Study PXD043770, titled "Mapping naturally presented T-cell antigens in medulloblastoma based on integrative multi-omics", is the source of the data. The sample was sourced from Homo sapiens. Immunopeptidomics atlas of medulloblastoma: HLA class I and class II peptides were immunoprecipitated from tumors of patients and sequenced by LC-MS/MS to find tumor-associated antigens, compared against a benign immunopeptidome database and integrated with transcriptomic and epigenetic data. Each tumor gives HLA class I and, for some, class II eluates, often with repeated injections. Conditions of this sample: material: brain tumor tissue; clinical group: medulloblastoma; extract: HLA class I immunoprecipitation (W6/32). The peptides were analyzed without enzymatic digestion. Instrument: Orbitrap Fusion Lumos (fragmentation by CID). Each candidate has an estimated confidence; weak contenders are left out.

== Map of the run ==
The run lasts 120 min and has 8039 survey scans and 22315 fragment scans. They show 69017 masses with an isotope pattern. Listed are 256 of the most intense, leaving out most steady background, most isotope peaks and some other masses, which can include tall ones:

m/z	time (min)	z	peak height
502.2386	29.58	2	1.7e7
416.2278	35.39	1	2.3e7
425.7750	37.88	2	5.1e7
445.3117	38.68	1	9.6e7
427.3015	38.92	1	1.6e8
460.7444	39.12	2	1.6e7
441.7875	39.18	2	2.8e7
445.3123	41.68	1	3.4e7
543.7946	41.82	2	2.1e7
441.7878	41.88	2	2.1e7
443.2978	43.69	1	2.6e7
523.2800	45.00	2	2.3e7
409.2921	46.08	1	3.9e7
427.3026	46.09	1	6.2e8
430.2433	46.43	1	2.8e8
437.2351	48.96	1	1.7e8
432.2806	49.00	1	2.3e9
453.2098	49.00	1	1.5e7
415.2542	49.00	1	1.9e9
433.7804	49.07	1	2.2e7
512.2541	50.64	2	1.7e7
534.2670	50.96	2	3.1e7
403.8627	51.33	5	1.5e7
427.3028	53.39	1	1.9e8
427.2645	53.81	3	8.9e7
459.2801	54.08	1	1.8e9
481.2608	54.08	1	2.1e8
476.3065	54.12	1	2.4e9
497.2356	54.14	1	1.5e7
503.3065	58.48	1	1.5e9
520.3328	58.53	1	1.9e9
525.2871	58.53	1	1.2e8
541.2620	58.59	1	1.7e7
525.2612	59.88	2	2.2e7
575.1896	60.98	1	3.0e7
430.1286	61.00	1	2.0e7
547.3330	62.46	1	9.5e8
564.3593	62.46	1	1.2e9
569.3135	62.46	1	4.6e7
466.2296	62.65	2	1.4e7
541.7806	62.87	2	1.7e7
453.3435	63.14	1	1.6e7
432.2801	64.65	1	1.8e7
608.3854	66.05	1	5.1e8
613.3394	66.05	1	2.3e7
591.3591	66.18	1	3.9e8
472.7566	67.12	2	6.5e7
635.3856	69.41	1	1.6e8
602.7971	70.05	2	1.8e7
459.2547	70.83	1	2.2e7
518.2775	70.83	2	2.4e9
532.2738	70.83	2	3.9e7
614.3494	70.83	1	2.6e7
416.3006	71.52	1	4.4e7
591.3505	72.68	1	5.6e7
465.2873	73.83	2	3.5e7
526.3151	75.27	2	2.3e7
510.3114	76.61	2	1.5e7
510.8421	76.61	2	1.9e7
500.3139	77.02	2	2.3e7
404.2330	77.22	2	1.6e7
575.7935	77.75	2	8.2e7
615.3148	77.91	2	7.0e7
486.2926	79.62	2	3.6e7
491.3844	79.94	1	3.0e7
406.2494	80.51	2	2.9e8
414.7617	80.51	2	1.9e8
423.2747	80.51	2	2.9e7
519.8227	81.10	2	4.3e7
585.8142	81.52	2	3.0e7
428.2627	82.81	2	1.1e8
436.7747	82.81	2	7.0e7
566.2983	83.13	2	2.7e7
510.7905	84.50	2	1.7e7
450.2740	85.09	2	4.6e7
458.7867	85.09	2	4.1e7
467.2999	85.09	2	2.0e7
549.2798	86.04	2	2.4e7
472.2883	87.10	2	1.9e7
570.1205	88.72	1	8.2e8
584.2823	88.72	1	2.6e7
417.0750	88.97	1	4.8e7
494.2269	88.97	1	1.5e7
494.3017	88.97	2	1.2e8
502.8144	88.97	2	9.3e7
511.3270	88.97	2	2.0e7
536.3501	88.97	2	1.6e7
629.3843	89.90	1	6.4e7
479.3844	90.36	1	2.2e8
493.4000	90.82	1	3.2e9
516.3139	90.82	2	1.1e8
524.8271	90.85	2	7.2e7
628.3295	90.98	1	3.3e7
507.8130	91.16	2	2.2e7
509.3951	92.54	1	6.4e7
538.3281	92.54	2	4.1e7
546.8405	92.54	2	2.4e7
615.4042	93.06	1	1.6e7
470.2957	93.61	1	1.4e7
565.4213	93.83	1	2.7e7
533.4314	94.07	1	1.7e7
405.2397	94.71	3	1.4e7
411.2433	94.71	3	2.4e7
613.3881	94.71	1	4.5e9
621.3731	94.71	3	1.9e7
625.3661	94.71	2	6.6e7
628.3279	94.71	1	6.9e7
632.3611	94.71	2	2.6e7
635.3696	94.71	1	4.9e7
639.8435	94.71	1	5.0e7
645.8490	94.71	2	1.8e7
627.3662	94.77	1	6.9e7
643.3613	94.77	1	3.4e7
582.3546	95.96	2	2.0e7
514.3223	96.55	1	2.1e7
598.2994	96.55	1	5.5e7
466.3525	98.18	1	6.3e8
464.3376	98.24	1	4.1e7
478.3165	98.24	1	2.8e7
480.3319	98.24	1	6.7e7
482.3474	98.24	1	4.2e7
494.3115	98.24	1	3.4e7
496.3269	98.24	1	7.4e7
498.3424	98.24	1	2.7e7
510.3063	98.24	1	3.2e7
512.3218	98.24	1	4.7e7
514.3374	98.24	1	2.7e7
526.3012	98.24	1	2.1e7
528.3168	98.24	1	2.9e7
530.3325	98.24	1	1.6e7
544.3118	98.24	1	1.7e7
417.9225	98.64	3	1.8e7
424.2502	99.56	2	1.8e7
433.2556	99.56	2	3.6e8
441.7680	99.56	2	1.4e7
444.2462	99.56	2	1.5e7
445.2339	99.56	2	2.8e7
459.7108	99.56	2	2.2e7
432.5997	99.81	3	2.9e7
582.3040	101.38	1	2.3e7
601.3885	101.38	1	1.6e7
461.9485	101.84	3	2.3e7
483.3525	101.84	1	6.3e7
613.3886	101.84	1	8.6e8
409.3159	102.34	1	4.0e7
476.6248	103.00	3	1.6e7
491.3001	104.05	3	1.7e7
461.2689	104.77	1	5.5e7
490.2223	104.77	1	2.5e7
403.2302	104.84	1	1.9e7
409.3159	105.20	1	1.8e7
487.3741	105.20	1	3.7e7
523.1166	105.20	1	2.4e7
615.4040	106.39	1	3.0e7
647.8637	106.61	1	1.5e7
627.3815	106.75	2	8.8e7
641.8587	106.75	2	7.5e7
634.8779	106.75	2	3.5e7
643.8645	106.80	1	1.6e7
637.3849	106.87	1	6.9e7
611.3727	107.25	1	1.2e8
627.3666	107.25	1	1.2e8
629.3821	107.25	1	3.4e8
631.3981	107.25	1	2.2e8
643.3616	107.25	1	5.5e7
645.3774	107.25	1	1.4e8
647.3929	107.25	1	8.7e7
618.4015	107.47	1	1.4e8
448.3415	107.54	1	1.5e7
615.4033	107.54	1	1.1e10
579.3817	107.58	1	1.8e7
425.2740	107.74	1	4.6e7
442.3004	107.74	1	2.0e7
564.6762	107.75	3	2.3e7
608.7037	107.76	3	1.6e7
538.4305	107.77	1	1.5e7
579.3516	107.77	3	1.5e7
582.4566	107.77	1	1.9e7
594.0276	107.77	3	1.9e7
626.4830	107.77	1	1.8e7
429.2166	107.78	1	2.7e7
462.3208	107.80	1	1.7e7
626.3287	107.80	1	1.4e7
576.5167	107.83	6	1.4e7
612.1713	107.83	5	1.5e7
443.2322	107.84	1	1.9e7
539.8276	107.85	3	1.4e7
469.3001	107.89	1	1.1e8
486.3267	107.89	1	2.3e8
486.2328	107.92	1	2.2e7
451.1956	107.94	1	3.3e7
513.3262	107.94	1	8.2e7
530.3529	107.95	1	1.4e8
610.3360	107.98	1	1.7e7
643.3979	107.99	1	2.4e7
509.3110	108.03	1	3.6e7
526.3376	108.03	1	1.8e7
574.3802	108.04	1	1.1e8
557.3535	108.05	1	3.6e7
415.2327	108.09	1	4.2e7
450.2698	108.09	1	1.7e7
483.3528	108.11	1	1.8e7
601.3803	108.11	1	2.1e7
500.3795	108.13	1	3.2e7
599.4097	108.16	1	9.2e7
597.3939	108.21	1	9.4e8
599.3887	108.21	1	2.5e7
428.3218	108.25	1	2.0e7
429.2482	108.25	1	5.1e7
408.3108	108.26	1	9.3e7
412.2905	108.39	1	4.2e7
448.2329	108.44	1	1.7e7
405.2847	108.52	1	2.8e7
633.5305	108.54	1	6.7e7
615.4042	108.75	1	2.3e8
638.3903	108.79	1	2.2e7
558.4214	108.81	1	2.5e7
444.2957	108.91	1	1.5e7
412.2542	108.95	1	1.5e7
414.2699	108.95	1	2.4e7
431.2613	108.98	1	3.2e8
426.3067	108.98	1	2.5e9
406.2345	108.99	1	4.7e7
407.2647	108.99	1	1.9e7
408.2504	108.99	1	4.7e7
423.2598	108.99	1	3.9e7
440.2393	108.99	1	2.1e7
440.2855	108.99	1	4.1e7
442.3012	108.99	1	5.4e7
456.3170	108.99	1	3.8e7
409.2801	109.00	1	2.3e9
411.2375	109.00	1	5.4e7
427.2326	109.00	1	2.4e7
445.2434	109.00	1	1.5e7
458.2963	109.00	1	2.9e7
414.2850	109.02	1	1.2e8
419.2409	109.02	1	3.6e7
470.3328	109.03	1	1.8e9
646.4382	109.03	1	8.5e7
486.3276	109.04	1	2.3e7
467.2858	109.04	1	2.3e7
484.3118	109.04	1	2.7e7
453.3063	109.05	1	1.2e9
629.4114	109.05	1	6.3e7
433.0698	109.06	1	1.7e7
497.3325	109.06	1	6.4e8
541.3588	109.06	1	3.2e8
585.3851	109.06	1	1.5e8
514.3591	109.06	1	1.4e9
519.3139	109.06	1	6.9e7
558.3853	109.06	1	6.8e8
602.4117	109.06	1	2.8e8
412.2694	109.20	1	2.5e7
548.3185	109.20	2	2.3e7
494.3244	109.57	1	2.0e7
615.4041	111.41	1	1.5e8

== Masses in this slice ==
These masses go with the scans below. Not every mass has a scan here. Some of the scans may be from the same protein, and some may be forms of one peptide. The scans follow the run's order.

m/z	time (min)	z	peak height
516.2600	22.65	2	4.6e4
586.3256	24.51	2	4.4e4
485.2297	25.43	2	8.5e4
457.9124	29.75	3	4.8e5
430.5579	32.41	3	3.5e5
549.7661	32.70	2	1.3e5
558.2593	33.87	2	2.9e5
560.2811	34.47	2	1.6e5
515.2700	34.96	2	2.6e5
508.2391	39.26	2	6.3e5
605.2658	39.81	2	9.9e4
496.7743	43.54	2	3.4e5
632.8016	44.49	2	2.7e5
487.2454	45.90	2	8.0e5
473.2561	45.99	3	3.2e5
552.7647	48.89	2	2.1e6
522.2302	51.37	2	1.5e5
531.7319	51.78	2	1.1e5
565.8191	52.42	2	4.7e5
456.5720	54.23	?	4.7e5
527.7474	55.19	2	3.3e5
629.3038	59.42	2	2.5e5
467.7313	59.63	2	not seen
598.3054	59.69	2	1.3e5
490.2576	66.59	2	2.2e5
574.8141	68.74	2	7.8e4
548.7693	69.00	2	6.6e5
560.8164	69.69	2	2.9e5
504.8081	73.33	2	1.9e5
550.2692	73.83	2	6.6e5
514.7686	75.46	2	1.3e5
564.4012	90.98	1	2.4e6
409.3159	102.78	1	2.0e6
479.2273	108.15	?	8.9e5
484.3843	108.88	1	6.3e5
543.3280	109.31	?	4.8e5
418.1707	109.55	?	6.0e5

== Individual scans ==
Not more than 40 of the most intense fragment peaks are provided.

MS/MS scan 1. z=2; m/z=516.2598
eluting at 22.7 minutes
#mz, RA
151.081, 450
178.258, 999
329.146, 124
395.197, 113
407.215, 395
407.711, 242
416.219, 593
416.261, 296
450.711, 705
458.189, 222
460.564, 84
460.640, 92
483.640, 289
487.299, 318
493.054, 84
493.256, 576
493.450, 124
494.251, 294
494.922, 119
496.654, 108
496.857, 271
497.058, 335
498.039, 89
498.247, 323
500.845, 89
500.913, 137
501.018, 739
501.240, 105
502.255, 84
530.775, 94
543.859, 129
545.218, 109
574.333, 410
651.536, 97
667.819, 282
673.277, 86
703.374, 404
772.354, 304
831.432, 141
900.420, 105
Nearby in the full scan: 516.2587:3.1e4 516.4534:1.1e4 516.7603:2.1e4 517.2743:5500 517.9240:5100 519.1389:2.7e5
Annotation:
416.261 y3 +RQL
487.299 y4 +A
574.333 y5 +S
703.374 y6 +E
831.432 y7 +Q
416.219 y7^2
329.146 b3 +AEQ
458.189 b4 +E
545.218 b5 +S
772.354 b7 +AR
900.420 b8 +Q
450.711 b8^2
407.215 y7-18^2
407.711 y7-17^2
Top hit: AEQESARQL
Assignment confidence: very high

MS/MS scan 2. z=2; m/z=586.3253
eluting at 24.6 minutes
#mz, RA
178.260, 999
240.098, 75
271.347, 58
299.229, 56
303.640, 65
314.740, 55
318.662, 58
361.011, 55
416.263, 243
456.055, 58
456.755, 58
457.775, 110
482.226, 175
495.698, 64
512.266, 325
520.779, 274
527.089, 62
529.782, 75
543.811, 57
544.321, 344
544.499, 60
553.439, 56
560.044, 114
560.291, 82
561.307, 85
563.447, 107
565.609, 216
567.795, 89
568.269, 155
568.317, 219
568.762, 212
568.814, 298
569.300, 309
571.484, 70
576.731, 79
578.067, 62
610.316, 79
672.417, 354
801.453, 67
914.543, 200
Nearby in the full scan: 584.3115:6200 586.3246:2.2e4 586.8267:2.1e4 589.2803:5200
Annotation:
416.263 y3 +RQL
544.321 y4 +Q
672.417 y5 +K
801.453 y6 +E
914.543 y7 +L
457.775 y7^2
520.779 b8^2
240.098 b2-18
482.226 b4-18
610.316 b5-18
512.266 b8-17^2
Top hit: QELEKQRQL
Assignment confidence: very high

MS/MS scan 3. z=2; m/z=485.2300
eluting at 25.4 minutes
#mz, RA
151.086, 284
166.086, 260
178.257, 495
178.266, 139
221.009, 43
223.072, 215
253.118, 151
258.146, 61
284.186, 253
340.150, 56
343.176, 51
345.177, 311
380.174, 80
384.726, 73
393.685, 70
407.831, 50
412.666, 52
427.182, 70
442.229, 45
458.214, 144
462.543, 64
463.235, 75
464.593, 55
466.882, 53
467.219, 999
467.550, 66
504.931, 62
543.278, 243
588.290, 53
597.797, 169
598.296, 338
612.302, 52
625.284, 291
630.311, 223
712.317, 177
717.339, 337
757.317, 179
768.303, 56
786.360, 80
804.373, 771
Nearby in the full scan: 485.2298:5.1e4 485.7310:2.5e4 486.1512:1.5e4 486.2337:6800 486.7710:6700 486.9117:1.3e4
Annotation:
166.086 y1 +F
253.118 y2 +S
340.150 y3 +S
427.182 y4 +S
625.284 y6 +PT
712.317 y7 +S
258.146 b2 +KE
345.177 b3 +S
442.229 b4 +P
543.278 b5 +T
630.311 b6 +S
717.339 b7 +S
804.373 b8 +S
612.302 b6-18
786.360 b8-18
393.685 b8-18^2
Top hit: KESPTSSSF
Assignment confidence: very high

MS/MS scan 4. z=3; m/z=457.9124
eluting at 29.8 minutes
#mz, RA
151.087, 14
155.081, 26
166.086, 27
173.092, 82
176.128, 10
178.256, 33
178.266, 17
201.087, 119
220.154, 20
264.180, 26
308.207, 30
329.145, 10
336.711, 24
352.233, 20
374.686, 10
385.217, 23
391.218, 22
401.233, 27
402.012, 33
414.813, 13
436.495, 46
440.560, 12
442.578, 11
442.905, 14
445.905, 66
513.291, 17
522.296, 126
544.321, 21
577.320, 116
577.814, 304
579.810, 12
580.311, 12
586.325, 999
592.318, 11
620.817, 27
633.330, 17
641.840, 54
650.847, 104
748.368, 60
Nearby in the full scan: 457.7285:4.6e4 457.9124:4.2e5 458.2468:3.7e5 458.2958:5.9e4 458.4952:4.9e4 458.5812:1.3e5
Annotation:
544.321 y4
336.711 y5^2 +K
401.233 y6^2 +E
522.296 y8^2 +EL
586.325 y9^2 +Q
391.218 y9^3
650.847 y10^2 +E
201.087 b2 +AE
329.145 b3 +Q
620.817 b10^2
513.291 y8-18^2
577.320 y9-18^2
577.814 y9-17^2
641.840 y10-18^2
173.092 a2
Top hit: AEQELEKQRQL
Assignment confidence: very high

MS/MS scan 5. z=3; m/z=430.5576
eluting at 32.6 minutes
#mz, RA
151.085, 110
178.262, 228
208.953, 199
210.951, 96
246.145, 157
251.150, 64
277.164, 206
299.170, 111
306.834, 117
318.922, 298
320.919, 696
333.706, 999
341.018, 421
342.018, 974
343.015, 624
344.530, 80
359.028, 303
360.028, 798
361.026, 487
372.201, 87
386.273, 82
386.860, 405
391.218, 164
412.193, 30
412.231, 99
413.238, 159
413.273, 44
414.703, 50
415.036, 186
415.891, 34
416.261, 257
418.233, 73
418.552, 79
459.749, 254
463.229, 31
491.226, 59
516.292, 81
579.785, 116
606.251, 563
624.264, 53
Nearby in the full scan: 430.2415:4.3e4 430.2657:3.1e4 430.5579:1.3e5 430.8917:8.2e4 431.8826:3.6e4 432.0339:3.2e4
Annotation:
416.261 y3 +QRI
277.164 y4^2 +H
333.706 y5^2 +L
391.218 y6^2 +D
459.749 y7^2 +H
306.834 y7^3
516.292 y8^2 +I
344.530 y8^3
624.264 b5
579.785 b9^2
491.226 b4-18
606.251 b5-18
Top hit: EEIHDLHQRI
Assignment confidence: very high

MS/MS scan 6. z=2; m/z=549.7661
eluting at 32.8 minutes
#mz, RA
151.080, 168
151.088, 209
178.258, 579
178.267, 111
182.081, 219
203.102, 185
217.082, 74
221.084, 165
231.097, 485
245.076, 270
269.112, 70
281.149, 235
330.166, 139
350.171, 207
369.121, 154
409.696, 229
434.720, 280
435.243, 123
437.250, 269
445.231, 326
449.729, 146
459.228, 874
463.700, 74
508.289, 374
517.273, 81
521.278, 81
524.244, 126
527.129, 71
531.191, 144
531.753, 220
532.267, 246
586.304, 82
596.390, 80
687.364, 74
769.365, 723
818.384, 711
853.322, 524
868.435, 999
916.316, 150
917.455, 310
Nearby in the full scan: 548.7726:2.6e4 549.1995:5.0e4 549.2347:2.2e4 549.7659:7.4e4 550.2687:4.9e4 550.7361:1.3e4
Annotation:
182.081 y1 +Y
281.149 y2 +V
437.250 y3 +R
508.289 y4 +A
769.365 y6 +NM[Oxidation]
868.435 y7 +V
434.720 y7^2
231.097 b2 +TE
330.166 b3 +V
818.384 b7
409.696 b7^2
917.455 b8 +V
459.228 b8^2
203.102 a2
Top hit: TEVNM[Oxidation]ARVY
Assignment confidence: very high

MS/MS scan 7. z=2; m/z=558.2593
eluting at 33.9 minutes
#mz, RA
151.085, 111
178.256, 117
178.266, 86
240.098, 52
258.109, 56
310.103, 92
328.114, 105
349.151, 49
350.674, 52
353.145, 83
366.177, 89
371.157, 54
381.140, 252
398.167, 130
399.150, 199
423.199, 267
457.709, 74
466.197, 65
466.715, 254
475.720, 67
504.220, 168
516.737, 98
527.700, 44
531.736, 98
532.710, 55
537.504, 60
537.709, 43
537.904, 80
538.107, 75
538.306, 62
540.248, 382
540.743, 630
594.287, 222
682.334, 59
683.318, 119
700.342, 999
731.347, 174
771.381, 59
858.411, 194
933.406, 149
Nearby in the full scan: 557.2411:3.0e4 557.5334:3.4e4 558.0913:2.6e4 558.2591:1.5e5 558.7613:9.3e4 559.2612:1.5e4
Annotation:
504.220 y4
700.342 y6 +PV
350.674 y6^2
771.381 y7 +A
858.411 y8 +S
258.109 b2 +QE
475.720 b9^2
349.151 y3-18
682.334 y6-18
683.318 y6-17
240.098 b2-18
328.114 b3-17
398.167 b4-18
399.150 b4-17
594.287 b6-18
731.347 b7-18
366.177 b7-18^2
423.199 b8-18^2
933.406 b9-17
466.715 b9-18^2
Top hit: QESAPVHNSF
Assignment confidence: very high

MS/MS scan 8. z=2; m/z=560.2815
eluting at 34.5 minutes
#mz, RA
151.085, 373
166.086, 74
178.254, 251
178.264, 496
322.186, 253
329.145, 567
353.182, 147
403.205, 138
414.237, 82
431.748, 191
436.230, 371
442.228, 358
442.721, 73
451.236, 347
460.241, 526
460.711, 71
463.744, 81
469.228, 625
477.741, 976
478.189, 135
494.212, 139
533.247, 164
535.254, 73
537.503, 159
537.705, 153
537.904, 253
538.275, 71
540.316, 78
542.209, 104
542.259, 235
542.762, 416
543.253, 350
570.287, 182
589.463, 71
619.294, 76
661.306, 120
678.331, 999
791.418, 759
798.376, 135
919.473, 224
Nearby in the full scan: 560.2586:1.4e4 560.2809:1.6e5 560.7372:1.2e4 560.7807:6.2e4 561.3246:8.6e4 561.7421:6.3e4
Annotation:
166.086 y1 +F
322.186 y2 +R
436.230 y3 +N
678.331 y5 +QN
791.418 y6 +L
919.473 y7 +Q
460.241 y7^2
329.145 b3 +AEQ
442.228 b4 +L
570.287 b5 +Q
798.376 b7 +NN
477.741 b8^2 +R
533.247 y4-17
661.306 y5-17
469.228 b8-17^2
414.237 a4
Top hit: AEQLQNNRF
Assignment confidence: very high

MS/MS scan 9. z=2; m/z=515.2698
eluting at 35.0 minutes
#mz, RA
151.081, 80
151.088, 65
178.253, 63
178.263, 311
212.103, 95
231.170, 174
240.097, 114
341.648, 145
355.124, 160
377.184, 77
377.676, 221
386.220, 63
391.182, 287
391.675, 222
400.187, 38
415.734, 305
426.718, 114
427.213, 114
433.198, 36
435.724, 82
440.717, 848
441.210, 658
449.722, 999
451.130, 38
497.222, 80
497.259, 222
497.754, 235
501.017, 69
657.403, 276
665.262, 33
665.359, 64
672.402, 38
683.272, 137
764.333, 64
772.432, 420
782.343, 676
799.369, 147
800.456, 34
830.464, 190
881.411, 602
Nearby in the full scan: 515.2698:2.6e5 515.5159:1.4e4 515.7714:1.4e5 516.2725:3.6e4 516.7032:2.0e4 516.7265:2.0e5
Annotation:
231.170 y2 +VI
657.403 y6
772.432 y7 +D
799.369 b7
400.187 b7^2
449.722 b8^2 +V
240.097 b2-18
355.124 b3-18
683.272 b6-17
341.648 b6-18^2
782.343 b7-17
391.182 b7-18^2
391.675 b7-17^2
881.411 b8-17
440.717 b8-18^2
441.210 b8-17^2
Top hit: QEDGNRVVI
Assignment confidence: very high

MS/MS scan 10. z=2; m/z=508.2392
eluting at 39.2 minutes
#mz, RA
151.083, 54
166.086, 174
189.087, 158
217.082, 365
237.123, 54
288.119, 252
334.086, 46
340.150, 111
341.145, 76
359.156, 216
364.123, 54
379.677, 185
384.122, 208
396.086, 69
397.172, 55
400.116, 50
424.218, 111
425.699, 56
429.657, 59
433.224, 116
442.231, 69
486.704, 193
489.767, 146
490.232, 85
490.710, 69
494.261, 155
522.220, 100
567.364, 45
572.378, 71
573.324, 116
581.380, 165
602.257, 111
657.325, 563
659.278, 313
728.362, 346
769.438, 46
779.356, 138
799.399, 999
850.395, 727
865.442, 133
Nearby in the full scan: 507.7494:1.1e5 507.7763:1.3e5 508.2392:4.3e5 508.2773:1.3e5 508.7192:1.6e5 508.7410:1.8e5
Annotation:
166.086 y1 +F
237.123 y2 +A
494.261 y4 +KE
657.325 y5 +Y
728.362 y6 +A
799.399 y7 +A
217.082 b2 +SE
288.119 b3 +A
359.156 b4 +A
522.220 b5 +Y
779.356 b7 +KE
850.395 b8 +A
425.699 b8^2
341.145 b4-18
189.087 a2
Top hit: SEAAYKEAF
Assignment confidence: very high

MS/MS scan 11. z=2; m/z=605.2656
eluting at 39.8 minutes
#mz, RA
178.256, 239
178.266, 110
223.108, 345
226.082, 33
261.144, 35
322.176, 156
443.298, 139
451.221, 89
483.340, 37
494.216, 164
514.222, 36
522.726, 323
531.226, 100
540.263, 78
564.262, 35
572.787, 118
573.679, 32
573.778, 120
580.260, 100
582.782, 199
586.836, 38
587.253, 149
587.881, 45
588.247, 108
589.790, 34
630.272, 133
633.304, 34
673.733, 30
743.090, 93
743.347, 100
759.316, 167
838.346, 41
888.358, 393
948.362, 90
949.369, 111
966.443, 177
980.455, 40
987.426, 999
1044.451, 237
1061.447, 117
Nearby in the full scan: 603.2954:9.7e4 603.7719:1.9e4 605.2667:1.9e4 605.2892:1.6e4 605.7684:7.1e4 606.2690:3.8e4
Annotation:
223.108 y2 +GF
322.176 y3 +V
451.221 y4 +E
580.260 y5 +E
838.346 y7 +EE
966.443 y8 +K
630.272 b5
759.316 b6 +E
888.358 b7 +E
987.426 b8 +V
494.216 b8^2
1044.451 b9 +G
522.726 b9^2
226.082 b2-18
Top hit: NEKEEEEVGF
Assignment confidence: very high

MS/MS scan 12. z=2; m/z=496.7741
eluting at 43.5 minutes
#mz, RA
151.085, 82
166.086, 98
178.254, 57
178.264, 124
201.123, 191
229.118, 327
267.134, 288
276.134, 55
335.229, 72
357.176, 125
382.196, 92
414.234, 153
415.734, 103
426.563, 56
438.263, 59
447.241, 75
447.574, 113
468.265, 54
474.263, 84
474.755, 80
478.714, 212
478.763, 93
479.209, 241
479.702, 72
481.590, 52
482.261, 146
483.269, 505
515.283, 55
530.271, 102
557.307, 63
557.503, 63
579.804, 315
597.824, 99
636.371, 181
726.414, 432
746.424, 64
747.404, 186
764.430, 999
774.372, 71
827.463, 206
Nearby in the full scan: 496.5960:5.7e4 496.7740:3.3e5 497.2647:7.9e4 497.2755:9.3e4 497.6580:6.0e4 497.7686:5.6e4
Annotation:
166.086 y1 +F
267.134 y2 +T
636.371 y6
764.430 y7 +Q
447.241 y8^2 +E
229.118 b2 +VE
357.176 b3 +Q
726.414 b7
827.463 b8 +T
414.234 b8^2
746.424 y7-18
747.404 y7-17
201.123 a2
Top hit: VEQKAGITF
Assignment confidence: very high

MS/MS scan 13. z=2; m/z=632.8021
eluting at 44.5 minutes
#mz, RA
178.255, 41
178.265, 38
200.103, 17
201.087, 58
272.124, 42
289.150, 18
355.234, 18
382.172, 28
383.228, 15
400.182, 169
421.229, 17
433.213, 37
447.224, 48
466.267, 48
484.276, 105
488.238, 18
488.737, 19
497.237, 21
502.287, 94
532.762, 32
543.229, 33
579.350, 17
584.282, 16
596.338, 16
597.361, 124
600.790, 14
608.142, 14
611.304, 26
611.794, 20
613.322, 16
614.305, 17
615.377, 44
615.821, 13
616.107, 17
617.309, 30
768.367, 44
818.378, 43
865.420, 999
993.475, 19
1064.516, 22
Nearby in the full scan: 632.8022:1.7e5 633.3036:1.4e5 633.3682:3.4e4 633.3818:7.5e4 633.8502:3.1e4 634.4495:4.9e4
Annotation:
447.224 y4
584.282 y5 +H
768.367 y7 +PS
865.420 y8 +P
433.213 y8^2
993.475 y9 +Q
1064.516 y10 +A
532.762 y10^2
201.087 b2 +AE
272.124 b3 +A
400.182 b4 +Q
497.237 b5 +P
818.378 b8 +PSH
488.238 y9-18^2
382.172 b4-18
200.103 AQ internal
488.737 y9-18^2 iso1
Top hit: AEAQPPSHPPSF
Assignment confidence: very high

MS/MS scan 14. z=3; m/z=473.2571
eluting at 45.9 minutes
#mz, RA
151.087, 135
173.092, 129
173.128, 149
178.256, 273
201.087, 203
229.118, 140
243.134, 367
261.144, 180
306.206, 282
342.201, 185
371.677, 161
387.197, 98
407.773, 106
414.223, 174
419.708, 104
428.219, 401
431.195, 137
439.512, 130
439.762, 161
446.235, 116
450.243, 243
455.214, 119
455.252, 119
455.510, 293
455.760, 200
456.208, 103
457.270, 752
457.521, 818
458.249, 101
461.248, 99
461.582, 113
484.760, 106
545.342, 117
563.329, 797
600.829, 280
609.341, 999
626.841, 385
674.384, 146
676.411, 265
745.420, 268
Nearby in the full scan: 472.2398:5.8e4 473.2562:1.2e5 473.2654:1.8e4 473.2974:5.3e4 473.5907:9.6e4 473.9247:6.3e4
Annotation:
450.243 y3 +RQF
563.329 y4 +L
676.411 y5 +L
609.341 y9^2
201.087 b2 +AE
371.677 b6^2
428.219 b7^2 +L
484.760 b8^2 +L
626.841 b10^2 +RQ
600.829 y9-17^2
419.708 b7-17^2
173.092 a2
243.134 EL internal
Top hit: AEQRQELLRQF
Assignment confidence: very high

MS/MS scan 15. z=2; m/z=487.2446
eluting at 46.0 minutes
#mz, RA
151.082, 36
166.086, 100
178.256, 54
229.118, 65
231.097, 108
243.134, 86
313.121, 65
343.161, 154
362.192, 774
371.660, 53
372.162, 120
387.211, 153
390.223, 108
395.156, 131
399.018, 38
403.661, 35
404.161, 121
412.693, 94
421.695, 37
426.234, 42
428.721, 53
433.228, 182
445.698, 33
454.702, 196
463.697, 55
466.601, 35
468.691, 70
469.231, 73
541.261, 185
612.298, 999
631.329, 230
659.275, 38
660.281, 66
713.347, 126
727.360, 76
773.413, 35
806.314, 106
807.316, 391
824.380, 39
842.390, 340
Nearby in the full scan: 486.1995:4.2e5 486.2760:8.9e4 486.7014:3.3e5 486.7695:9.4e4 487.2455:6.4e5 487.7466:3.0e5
Annotation:
362.192 y3 +TEI
433.228 y4 +A
631.329 y6 +PT
229.118 b2 +VE
343.161 b3 +N
541.261 b5 +PT
612.298 b6 +A
713.347 b7 +T
842.390 b8 +E
243.134 y2-18
727.360 y7-18
824.380 b8-18
231.097 TE internal
Top hit: VENPTATEI
Assignment confidence: very high

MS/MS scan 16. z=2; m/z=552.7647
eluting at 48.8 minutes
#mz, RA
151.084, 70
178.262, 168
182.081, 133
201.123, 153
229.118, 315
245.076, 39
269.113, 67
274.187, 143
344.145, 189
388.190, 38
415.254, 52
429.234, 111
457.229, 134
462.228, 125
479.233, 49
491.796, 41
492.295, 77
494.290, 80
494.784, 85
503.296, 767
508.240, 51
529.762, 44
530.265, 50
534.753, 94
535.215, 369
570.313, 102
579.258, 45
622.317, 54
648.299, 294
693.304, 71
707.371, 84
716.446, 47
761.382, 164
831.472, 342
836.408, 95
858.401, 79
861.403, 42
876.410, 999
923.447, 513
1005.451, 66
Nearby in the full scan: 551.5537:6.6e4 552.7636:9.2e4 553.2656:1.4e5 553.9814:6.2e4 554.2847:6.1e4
Annotation:
182.081 y1 +Y
269.113 y2 +S
535.215 y4 +HE
648.299 y5 +I
761.382 y6 +I
876.410 y7 +D
1005.451 y8 +E
229.118 b2 +VE
344.145 b3 +D
457.229 b4 +I
570.313 b5 +I
707.371 b6 +H
836.408 b7 +E
923.447 b8 +S
462.228 b8^2
858.401 y7-18
201.123 a2
429.234 a4
245.076 ED internal
Top hit: VEDIIHESY
Assignment confidence: very high

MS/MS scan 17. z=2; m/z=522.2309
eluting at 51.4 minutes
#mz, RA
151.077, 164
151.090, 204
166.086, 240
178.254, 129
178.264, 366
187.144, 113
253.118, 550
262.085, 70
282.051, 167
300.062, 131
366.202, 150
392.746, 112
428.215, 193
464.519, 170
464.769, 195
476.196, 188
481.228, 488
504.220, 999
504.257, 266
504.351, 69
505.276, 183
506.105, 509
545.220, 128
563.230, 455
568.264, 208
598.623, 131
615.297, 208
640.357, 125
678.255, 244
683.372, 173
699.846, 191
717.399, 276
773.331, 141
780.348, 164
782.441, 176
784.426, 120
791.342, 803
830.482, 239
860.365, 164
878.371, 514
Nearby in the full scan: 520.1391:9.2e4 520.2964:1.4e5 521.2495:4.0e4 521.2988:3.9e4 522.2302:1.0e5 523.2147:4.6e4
Annotation:
166.086 y1 +F
253.118 y2 +S
366.202 y3 +I
481.228 y4 +D
568.264 y5 +S
476.196 b5
563.230 b6 +S
678.255 b7 +D
791.342 b8 +I
878.371 b9 +S
545.220 b6-18
773.331 b8-18
860.365 b9-18
Top hit: AETSSSDISF
Assignment confidence: very high

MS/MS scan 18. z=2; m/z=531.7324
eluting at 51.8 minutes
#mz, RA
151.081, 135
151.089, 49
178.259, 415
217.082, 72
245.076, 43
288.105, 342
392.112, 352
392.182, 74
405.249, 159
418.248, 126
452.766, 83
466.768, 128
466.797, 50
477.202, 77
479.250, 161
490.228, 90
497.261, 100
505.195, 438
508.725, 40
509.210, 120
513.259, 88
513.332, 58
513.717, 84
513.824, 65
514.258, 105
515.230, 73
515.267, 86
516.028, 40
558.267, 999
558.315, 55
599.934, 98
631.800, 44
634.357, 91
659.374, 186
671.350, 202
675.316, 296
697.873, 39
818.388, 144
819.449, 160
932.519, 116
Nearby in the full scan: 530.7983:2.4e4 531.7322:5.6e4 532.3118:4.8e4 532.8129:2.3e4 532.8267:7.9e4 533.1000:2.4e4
Annotation:
558.267 y5
671.350 y6 +L
818.388 y7 +M[Oxidation]
245.076 b2 +DE
392.112 b3 +M[Oxidation]
505.195 b4 +L
217.082 a2
477.202 a4
Top hit: DEM[Oxidation]LPGTHF
Assignment confidence: high

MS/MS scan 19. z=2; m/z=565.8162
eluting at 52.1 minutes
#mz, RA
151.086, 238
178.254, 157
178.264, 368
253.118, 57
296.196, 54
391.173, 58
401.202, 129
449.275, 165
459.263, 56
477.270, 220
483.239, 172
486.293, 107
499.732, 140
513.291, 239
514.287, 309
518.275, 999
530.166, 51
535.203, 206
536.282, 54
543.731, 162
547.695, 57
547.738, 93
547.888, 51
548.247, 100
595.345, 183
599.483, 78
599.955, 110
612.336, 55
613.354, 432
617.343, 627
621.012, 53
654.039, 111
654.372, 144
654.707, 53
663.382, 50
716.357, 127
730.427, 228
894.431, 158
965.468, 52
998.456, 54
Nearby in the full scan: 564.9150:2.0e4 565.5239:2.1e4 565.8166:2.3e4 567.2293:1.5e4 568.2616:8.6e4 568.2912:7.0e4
Annotation:
518.275 y4
617.343 y5 +V
730.427 y6 +I
401.202 b4
514.287 b5 +I
613.354 b6 +V
595.345 b6-18
486.293 a5
296.196 VPV internal
Top hit: AESLIVPVRM[Oxidation]
Assignment confidence: high

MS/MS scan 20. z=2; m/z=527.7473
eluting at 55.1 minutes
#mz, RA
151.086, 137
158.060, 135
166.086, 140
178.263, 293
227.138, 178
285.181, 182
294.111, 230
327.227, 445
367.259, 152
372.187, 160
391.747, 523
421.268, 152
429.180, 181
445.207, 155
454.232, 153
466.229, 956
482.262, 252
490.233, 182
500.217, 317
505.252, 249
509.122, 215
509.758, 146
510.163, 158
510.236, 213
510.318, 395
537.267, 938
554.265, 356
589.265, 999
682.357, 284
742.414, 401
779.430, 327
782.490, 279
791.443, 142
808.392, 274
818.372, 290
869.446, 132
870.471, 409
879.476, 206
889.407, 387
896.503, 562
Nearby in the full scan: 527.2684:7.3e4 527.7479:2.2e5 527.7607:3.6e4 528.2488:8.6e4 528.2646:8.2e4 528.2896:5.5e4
Annotation:
166.086 y1 +F
466.229 y4 +TQA
537.267 y5 +A
589.265 b6
818.372 b8 +TQ
889.407 b9 +A
454.232 b5-64
500.217 b5-18
372.187 ATQA internal
Top hit: AEM[Oxidation]GLATQAF
Assignment confidence: high

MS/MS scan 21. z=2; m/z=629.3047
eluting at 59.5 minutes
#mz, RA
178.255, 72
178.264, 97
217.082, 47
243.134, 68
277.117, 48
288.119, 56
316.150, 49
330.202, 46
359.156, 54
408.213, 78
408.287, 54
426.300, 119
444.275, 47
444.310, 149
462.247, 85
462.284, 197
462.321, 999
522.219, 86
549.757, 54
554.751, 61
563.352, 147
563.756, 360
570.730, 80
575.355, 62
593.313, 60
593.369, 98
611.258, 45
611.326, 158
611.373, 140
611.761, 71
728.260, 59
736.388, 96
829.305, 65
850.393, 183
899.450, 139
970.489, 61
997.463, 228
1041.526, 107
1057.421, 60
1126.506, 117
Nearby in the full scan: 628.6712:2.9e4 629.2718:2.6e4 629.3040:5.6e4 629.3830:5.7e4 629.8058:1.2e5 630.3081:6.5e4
Against scan 10, the neutral mass is about 242.13 Da heavier. The peaks in common include that scan's b2, b3, b4, b5 and b8. Shifted by that mass: that scan's y1 to 408.213 (y3 here), y4 to 736.388 (y6 here), y5 to 899.450 (y7 here), y6 to 970.489 (y8 here), y7 to 1041.526 (y9 here).
Annotation:
408.213 y3 +FEI
736.388 y6 +KEA
899.450 y7 +Y
970.489 y8 +A
1041.526 y9 +A
217.082 b2 +SE
288.119 b3 +A
359.156 b4 +A
522.219 b5 +Y
850.393 b8 +KEA
997.463 b9 +F
1126.506 b10 +E
563.756 b10^2
243.134 y2-18
554.751 b10-18^2
Top hit: SEAAYKEAFEI
Assignment confidence: very high

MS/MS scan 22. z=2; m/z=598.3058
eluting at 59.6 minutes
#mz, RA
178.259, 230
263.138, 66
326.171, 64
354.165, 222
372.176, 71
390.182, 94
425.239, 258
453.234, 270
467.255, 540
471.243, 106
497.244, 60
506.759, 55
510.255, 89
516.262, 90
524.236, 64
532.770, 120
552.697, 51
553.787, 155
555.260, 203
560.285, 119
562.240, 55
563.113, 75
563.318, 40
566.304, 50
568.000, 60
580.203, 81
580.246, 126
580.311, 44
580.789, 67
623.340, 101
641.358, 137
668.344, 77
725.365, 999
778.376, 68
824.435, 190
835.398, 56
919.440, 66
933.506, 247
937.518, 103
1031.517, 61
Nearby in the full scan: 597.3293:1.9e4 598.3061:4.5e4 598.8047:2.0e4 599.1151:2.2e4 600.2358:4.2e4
Annotation:
555.260 y4
668.344 y5 +L
725.365 y6 +G
824.435 y7 +V
937.518 y8 +L
372.176 b3 +EEL
471.243 b4 +V
354.165 b3-18
453.234 b4-18
510.255 b5-18
623.340 b6-18
506.759 b9-18^2
566.304 p-64^2
390.182 M[Oxidation]NK internal
Top hit: EELVGLM[Oxidation]NKF
Assignment confidence: very high

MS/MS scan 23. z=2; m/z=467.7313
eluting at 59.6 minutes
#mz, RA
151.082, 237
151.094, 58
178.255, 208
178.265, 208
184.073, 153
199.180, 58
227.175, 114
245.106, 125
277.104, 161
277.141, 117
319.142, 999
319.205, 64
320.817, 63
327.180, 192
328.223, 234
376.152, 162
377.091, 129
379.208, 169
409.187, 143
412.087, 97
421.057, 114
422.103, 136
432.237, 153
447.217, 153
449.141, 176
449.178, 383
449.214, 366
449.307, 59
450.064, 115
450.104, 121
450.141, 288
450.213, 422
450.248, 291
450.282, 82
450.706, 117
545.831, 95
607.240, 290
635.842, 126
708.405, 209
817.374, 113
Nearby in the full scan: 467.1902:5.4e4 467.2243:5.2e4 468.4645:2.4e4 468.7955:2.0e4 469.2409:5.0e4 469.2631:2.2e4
Annotation:
328.223 y3 +PLV
449.178 b4
607.240 b6 +AS
817.374 b8 +PL
Top hit: SEMTASPLV
Assignment confidence: low

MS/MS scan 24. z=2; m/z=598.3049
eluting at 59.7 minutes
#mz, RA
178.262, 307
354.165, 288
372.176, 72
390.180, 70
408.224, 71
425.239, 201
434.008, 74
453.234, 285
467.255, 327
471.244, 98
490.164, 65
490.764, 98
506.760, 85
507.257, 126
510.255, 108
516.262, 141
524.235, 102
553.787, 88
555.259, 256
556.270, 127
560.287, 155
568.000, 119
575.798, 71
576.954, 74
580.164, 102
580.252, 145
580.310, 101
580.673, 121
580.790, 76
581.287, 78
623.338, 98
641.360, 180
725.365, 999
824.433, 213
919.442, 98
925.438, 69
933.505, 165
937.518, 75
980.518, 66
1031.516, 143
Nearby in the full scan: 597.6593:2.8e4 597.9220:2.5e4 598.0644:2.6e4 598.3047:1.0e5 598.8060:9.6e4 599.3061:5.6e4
Same precursor as scan 22 and at about the same time. The peaks in common include scan 22's b3, b4, y4, y6, y7 and y8.
Annotation:
408.224 y3 +NKF
555.259 y4 +M[Oxidation]
725.365 y6 +GL
824.433 y7 +V
937.518 y8 +L
372.176 b3 +EEL
471.244 b4 +V
354.165 b3-18
453.234 b4-18
510.255 b5-18
623.338 b6-18
506.760 b9-18^2
390.180 M[Oxidation]NK internal
Top hit: EELVGLM[Oxidation]NKF
Assignment confidence: very high

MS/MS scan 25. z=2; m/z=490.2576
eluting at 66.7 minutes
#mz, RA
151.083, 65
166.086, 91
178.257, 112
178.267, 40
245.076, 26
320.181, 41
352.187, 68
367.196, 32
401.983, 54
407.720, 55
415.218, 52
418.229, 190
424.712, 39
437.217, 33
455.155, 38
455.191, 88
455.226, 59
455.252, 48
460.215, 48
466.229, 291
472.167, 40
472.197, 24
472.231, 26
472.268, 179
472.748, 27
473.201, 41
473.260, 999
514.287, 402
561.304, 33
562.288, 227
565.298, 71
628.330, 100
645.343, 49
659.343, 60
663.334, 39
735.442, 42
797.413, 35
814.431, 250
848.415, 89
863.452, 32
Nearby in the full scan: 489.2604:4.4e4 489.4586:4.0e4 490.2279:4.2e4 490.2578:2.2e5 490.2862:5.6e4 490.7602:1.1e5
Annotation:
166.086 y1 +F
352.187 y3 +SV
466.229 y4 +N
565.298 y5 +V
415.218 b4
514.287 b5 +V
628.330 b6 +N
814.431 b8 +SV
Top hit: SEVVVNSVF
Assignment confidence: very high
Likely co-fragmented peptide: YLADVTNAL/2 at m/z 490.26, with y4 418.229, b5 562.288, b6 663.334, b8 848.415

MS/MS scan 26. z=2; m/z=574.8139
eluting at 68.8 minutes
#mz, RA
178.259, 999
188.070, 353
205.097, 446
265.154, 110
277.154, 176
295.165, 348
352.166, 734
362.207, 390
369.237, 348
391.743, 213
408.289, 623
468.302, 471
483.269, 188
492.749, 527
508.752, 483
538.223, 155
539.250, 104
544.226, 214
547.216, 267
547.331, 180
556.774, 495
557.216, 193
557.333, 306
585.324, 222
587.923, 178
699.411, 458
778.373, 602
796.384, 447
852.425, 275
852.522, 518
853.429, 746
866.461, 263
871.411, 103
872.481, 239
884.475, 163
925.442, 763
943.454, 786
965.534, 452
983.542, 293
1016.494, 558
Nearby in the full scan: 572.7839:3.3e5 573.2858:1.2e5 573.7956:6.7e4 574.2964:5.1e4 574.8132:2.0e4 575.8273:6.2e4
Annotation:
265.154 y2 +VF
544.226 b5
884.475 b8 +KVL
983.542 b9 +V
866.461 b8-18
965.534 b9-18
483.269 b9-18^2
Top hit: EEIGDKVLVF
Assignment confidence: moderate
Other candidates: DLVKEAIDVF (very low)
More than one peptide fits the precursor and some of the fragments.

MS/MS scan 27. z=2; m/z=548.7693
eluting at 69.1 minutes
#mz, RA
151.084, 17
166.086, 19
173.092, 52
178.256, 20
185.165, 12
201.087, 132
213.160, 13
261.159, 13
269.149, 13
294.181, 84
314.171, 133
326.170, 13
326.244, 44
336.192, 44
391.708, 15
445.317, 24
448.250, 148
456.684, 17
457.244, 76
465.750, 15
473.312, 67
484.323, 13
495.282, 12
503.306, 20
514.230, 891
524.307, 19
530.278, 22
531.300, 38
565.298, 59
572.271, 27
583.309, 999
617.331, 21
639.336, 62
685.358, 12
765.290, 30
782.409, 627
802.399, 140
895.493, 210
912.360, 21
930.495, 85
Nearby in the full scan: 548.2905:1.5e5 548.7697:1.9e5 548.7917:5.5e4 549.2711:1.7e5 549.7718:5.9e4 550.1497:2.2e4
Annotation:
166.086 y1 +F
514.230 y4 +YQG
583.309 b6
565.298 b6-18
326.170 EPV internal
Top hit: SEPVGIYQGF
Assignment confidence: low
Likely co-fragmented peptide: AELPLDYKF/2 at m/z 548.29, with b2 201.087, y2 294.181, b3 314.171, y3 457.244, b5 524.307, y4 572.271, b6 639.336, y5 685.358, y6 782.409, b7 802.399, y7 895.493, b8 930.495

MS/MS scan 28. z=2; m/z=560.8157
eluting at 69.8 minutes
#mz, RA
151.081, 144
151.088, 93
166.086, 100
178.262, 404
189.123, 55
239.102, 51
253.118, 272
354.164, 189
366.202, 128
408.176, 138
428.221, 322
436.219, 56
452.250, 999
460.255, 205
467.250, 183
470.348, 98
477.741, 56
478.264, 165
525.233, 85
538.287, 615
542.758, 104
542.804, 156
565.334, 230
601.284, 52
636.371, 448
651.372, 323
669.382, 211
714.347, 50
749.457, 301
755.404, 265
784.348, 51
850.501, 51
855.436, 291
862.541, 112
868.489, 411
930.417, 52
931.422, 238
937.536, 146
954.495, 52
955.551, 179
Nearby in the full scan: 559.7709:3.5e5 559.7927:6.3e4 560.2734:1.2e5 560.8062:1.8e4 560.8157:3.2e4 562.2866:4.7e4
Annotation:
166.086 y1 +F
253.118 y2 +S
452.250 y4 +KA
565.334 y5 +L
636.371 y6 +A
749.457 y7 +L
862.541 y8 +I
669.382 b6
955.551 b9 +KAS
354.164 b3-18
467.250 b4-18
538.287 b5-18
651.372 b6-18
850.501 b8-18
937.536 b9-18
Top hit: EEILALKASF
Assignment confidence: very high

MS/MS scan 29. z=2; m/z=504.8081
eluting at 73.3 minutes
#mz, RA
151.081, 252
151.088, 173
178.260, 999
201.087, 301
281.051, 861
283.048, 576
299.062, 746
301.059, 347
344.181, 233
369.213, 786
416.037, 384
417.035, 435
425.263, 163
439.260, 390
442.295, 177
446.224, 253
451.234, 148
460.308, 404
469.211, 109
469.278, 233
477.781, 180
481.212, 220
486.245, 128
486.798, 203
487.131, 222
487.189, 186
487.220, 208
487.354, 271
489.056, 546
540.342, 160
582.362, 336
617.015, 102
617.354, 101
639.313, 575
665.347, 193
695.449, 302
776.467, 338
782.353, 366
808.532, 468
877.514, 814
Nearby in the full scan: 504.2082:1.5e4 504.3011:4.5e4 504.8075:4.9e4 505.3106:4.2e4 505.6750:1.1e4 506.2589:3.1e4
Annotation:
469.278 y4
582.362 y5 +L
695.449 y6 +L
808.532 y7 +L
201.087 b2 +AE
540.342 b5 +LLL
776.467 b7 +HV
877.514 b8 +T
439.260 b8^2
Top hit: AELLLHVTI
Assignment confidence: very high

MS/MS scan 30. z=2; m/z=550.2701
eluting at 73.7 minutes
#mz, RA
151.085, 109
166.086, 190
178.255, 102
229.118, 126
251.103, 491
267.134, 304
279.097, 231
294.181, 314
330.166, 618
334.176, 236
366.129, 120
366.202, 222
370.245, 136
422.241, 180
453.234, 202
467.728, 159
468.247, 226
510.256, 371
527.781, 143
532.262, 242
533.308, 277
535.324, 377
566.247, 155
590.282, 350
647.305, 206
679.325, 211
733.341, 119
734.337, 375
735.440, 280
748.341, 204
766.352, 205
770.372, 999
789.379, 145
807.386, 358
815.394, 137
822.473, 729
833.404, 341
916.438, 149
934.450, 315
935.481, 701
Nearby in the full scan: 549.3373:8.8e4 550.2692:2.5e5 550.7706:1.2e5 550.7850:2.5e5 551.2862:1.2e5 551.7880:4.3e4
Annotation:
166.086 y1 +F
267.134 y2 +T
366.202 y3 +V
453.234 y4 +S
510.256 y5 +G
770.372 y7 +PY
229.118 b2 +VE
330.166 b3 +T
590.282 b5 +PY
647.305 b6 +G
734.337 b7 +S
833.404 b8 +V
934.450 b9 +T
815.394 b8-18
916.438 b9-18
Top hit: VETPYGSVTF
Assignment confidence: very high
Likely co-fragmented peptide: DYSSILQKF/2 at m/z 550.78, with b2 279.097, y2 294.181, b3 366.129, y3 422.241, y4 535.324, b5 566.247, b6 679.325, y6 735.440, b7 807.386, y7 822.473, b8 935.481

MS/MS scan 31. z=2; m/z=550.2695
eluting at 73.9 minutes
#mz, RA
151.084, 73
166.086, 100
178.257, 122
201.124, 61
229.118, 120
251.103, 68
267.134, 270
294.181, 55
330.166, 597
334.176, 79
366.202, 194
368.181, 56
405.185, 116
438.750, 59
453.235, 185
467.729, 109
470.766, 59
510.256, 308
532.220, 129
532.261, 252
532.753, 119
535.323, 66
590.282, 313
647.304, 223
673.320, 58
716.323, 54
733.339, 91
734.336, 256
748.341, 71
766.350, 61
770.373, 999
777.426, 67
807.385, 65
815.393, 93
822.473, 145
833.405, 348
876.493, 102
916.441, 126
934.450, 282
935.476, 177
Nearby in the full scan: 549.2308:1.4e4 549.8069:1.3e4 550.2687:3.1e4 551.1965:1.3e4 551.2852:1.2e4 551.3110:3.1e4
Same precursor as scan 30 and at about the same time. Shared peaks include that scan's b8, b9, y1, y2, y3, y4, y5 and y7.
Annotation:
166.086 y1 +F
267.134 y2 +T
366.202 y3 +V
453.235 y4 +S
510.256 y5 +G
673.320 y6 +Y
770.373 y7 +P
229.118 b2 +VE
330.166 b3 +T
590.282 b5 +PY
647.304 b6 +G
734.336 b7 +S
833.405 b8 +V
934.450 b9 +T
716.323 b7-18
815.393 b8-18
916.441 b9-18
201.124 a2
Top hit: VETPYGSVTF
Assignment confidence: very high

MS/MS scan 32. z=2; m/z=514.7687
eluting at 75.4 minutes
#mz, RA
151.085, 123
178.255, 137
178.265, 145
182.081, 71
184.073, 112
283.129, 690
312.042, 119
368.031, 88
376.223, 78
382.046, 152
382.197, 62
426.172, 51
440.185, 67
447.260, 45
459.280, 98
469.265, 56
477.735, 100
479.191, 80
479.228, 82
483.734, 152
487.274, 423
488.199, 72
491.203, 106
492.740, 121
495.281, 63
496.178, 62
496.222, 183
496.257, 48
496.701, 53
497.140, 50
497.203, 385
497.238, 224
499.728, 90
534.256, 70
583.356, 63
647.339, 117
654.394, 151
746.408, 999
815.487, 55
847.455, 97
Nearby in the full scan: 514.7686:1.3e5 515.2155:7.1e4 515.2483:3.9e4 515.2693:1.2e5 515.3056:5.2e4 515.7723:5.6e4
Annotation:
182.081 y1 +Y
283.129 y2 +T
382.197 y3 +V
495.281 y4 +L
534.256 b4
647.339 b5 +L
746.408 b6 +V
847.455 b7 +T
Top hit: YELQLVTY
Assignment confidence: very high

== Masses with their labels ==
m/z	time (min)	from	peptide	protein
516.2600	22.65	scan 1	AEQESARQL	PLEC
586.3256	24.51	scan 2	QELEKQRQL	PLEC
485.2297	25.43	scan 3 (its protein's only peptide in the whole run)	KESPTSSSF	ZNF318 (rests on one peptide)
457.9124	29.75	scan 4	AEQELEKQRQL	PLEC
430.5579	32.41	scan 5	EEIHDLHQRI	EPHX1
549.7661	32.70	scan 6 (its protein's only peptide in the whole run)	TEVNM[Oxidation]ARVY	VBP1 (rests on one peptide)
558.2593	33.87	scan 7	QESAPVHNSF	TMEM131L
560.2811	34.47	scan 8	AEQLQNNRF	HECTD4
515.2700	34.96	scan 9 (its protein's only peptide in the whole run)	QEDGNRVVI	GSAP (rests on one peptide)
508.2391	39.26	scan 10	SEAAYKEAF	YWHAH
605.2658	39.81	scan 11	NEKEEEEVGF	PLEC
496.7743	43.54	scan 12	VEQKAGITF	DDX50
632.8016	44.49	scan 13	AEAQPPSHPPSF	ARHGEF18
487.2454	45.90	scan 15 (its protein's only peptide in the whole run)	VENPTATEI	SRP19 (rests on one peptide)
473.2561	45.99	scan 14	AEQRQELLRQF	PLEC
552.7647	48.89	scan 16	VEDIIHESY	DDX50
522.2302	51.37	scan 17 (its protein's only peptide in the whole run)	AETSSSDISF	DNTTIP2 (rests on one peptide)
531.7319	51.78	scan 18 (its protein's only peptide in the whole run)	DEM[Oxidation]LPGTHF	OGDH (rests on one peptide)
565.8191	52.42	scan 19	AESLIVPVRM[Oxidation]	UBR5
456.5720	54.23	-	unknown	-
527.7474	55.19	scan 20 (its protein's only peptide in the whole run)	AEM[Oxidation]GLATQAF	SEC16A (rests on one peptide)
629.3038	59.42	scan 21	SEAAYKEAFEI	YWHAH
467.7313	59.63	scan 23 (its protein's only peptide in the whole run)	SEMTASPLV (uncertain)	MARK1, if the peptide is right (rests on one peptide)
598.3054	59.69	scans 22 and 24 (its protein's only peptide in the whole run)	EELVGLM[Oxidation]NKF	CBR1 (rests on one peptide)
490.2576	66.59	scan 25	SEVVVNSVF	TMEM131L
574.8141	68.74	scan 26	EEIGDKVLVF (uncertain)	ATRX, if the peptide is right
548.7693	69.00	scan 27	SEPVGIYQGF (uncertain)	PRKCD, if the peptide is right
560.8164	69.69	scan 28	EEILALKASF	PLEC
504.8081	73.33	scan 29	AELLLHVTI	HECTD4
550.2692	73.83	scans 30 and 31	VETPYGSVTF	NDRG2
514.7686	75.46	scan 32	YELQLVTY	PLEC
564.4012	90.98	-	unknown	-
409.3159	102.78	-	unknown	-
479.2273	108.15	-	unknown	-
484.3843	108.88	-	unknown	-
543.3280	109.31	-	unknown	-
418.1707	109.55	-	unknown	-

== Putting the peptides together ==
- Scans 1, 2, 4, 11, 14, 28 and 32: 7 peptides of Plectin (PLEC, Q15149). These scans cover residues 770-779, 1419-1426, 1827-1837, 2062-2071, 2165-2173 and 3401-3411 of its 4684 residues.
- Scans 7 and 25: 2 peptides of Transmembrane protein 131-like (TMEM131L, A2VDJ0). These scans cover residues 122-130 and 1434-1443 of its 1609 residues.
- Scans 8 and 29: 2 peptides of Probable E3 ubiquitin-protein ligase HECTD4 (HECTD4, Q9Y4D8). These scans cover residues 384-392 and 1056-1064 of its 3996 residues.
- Scans 10 and 21: 2 peptides of 14-3-3 protein eta (YWHAH, Q04917). These scans cover residues 150-160 of its 246 residues.
- Scans 12 and 16: 2 peptides of ATP-dependent RNA helicase DDX50 (DDX50, Q9BQ39). These scans cover residues 304-312 and 503-511 of its 737 residues.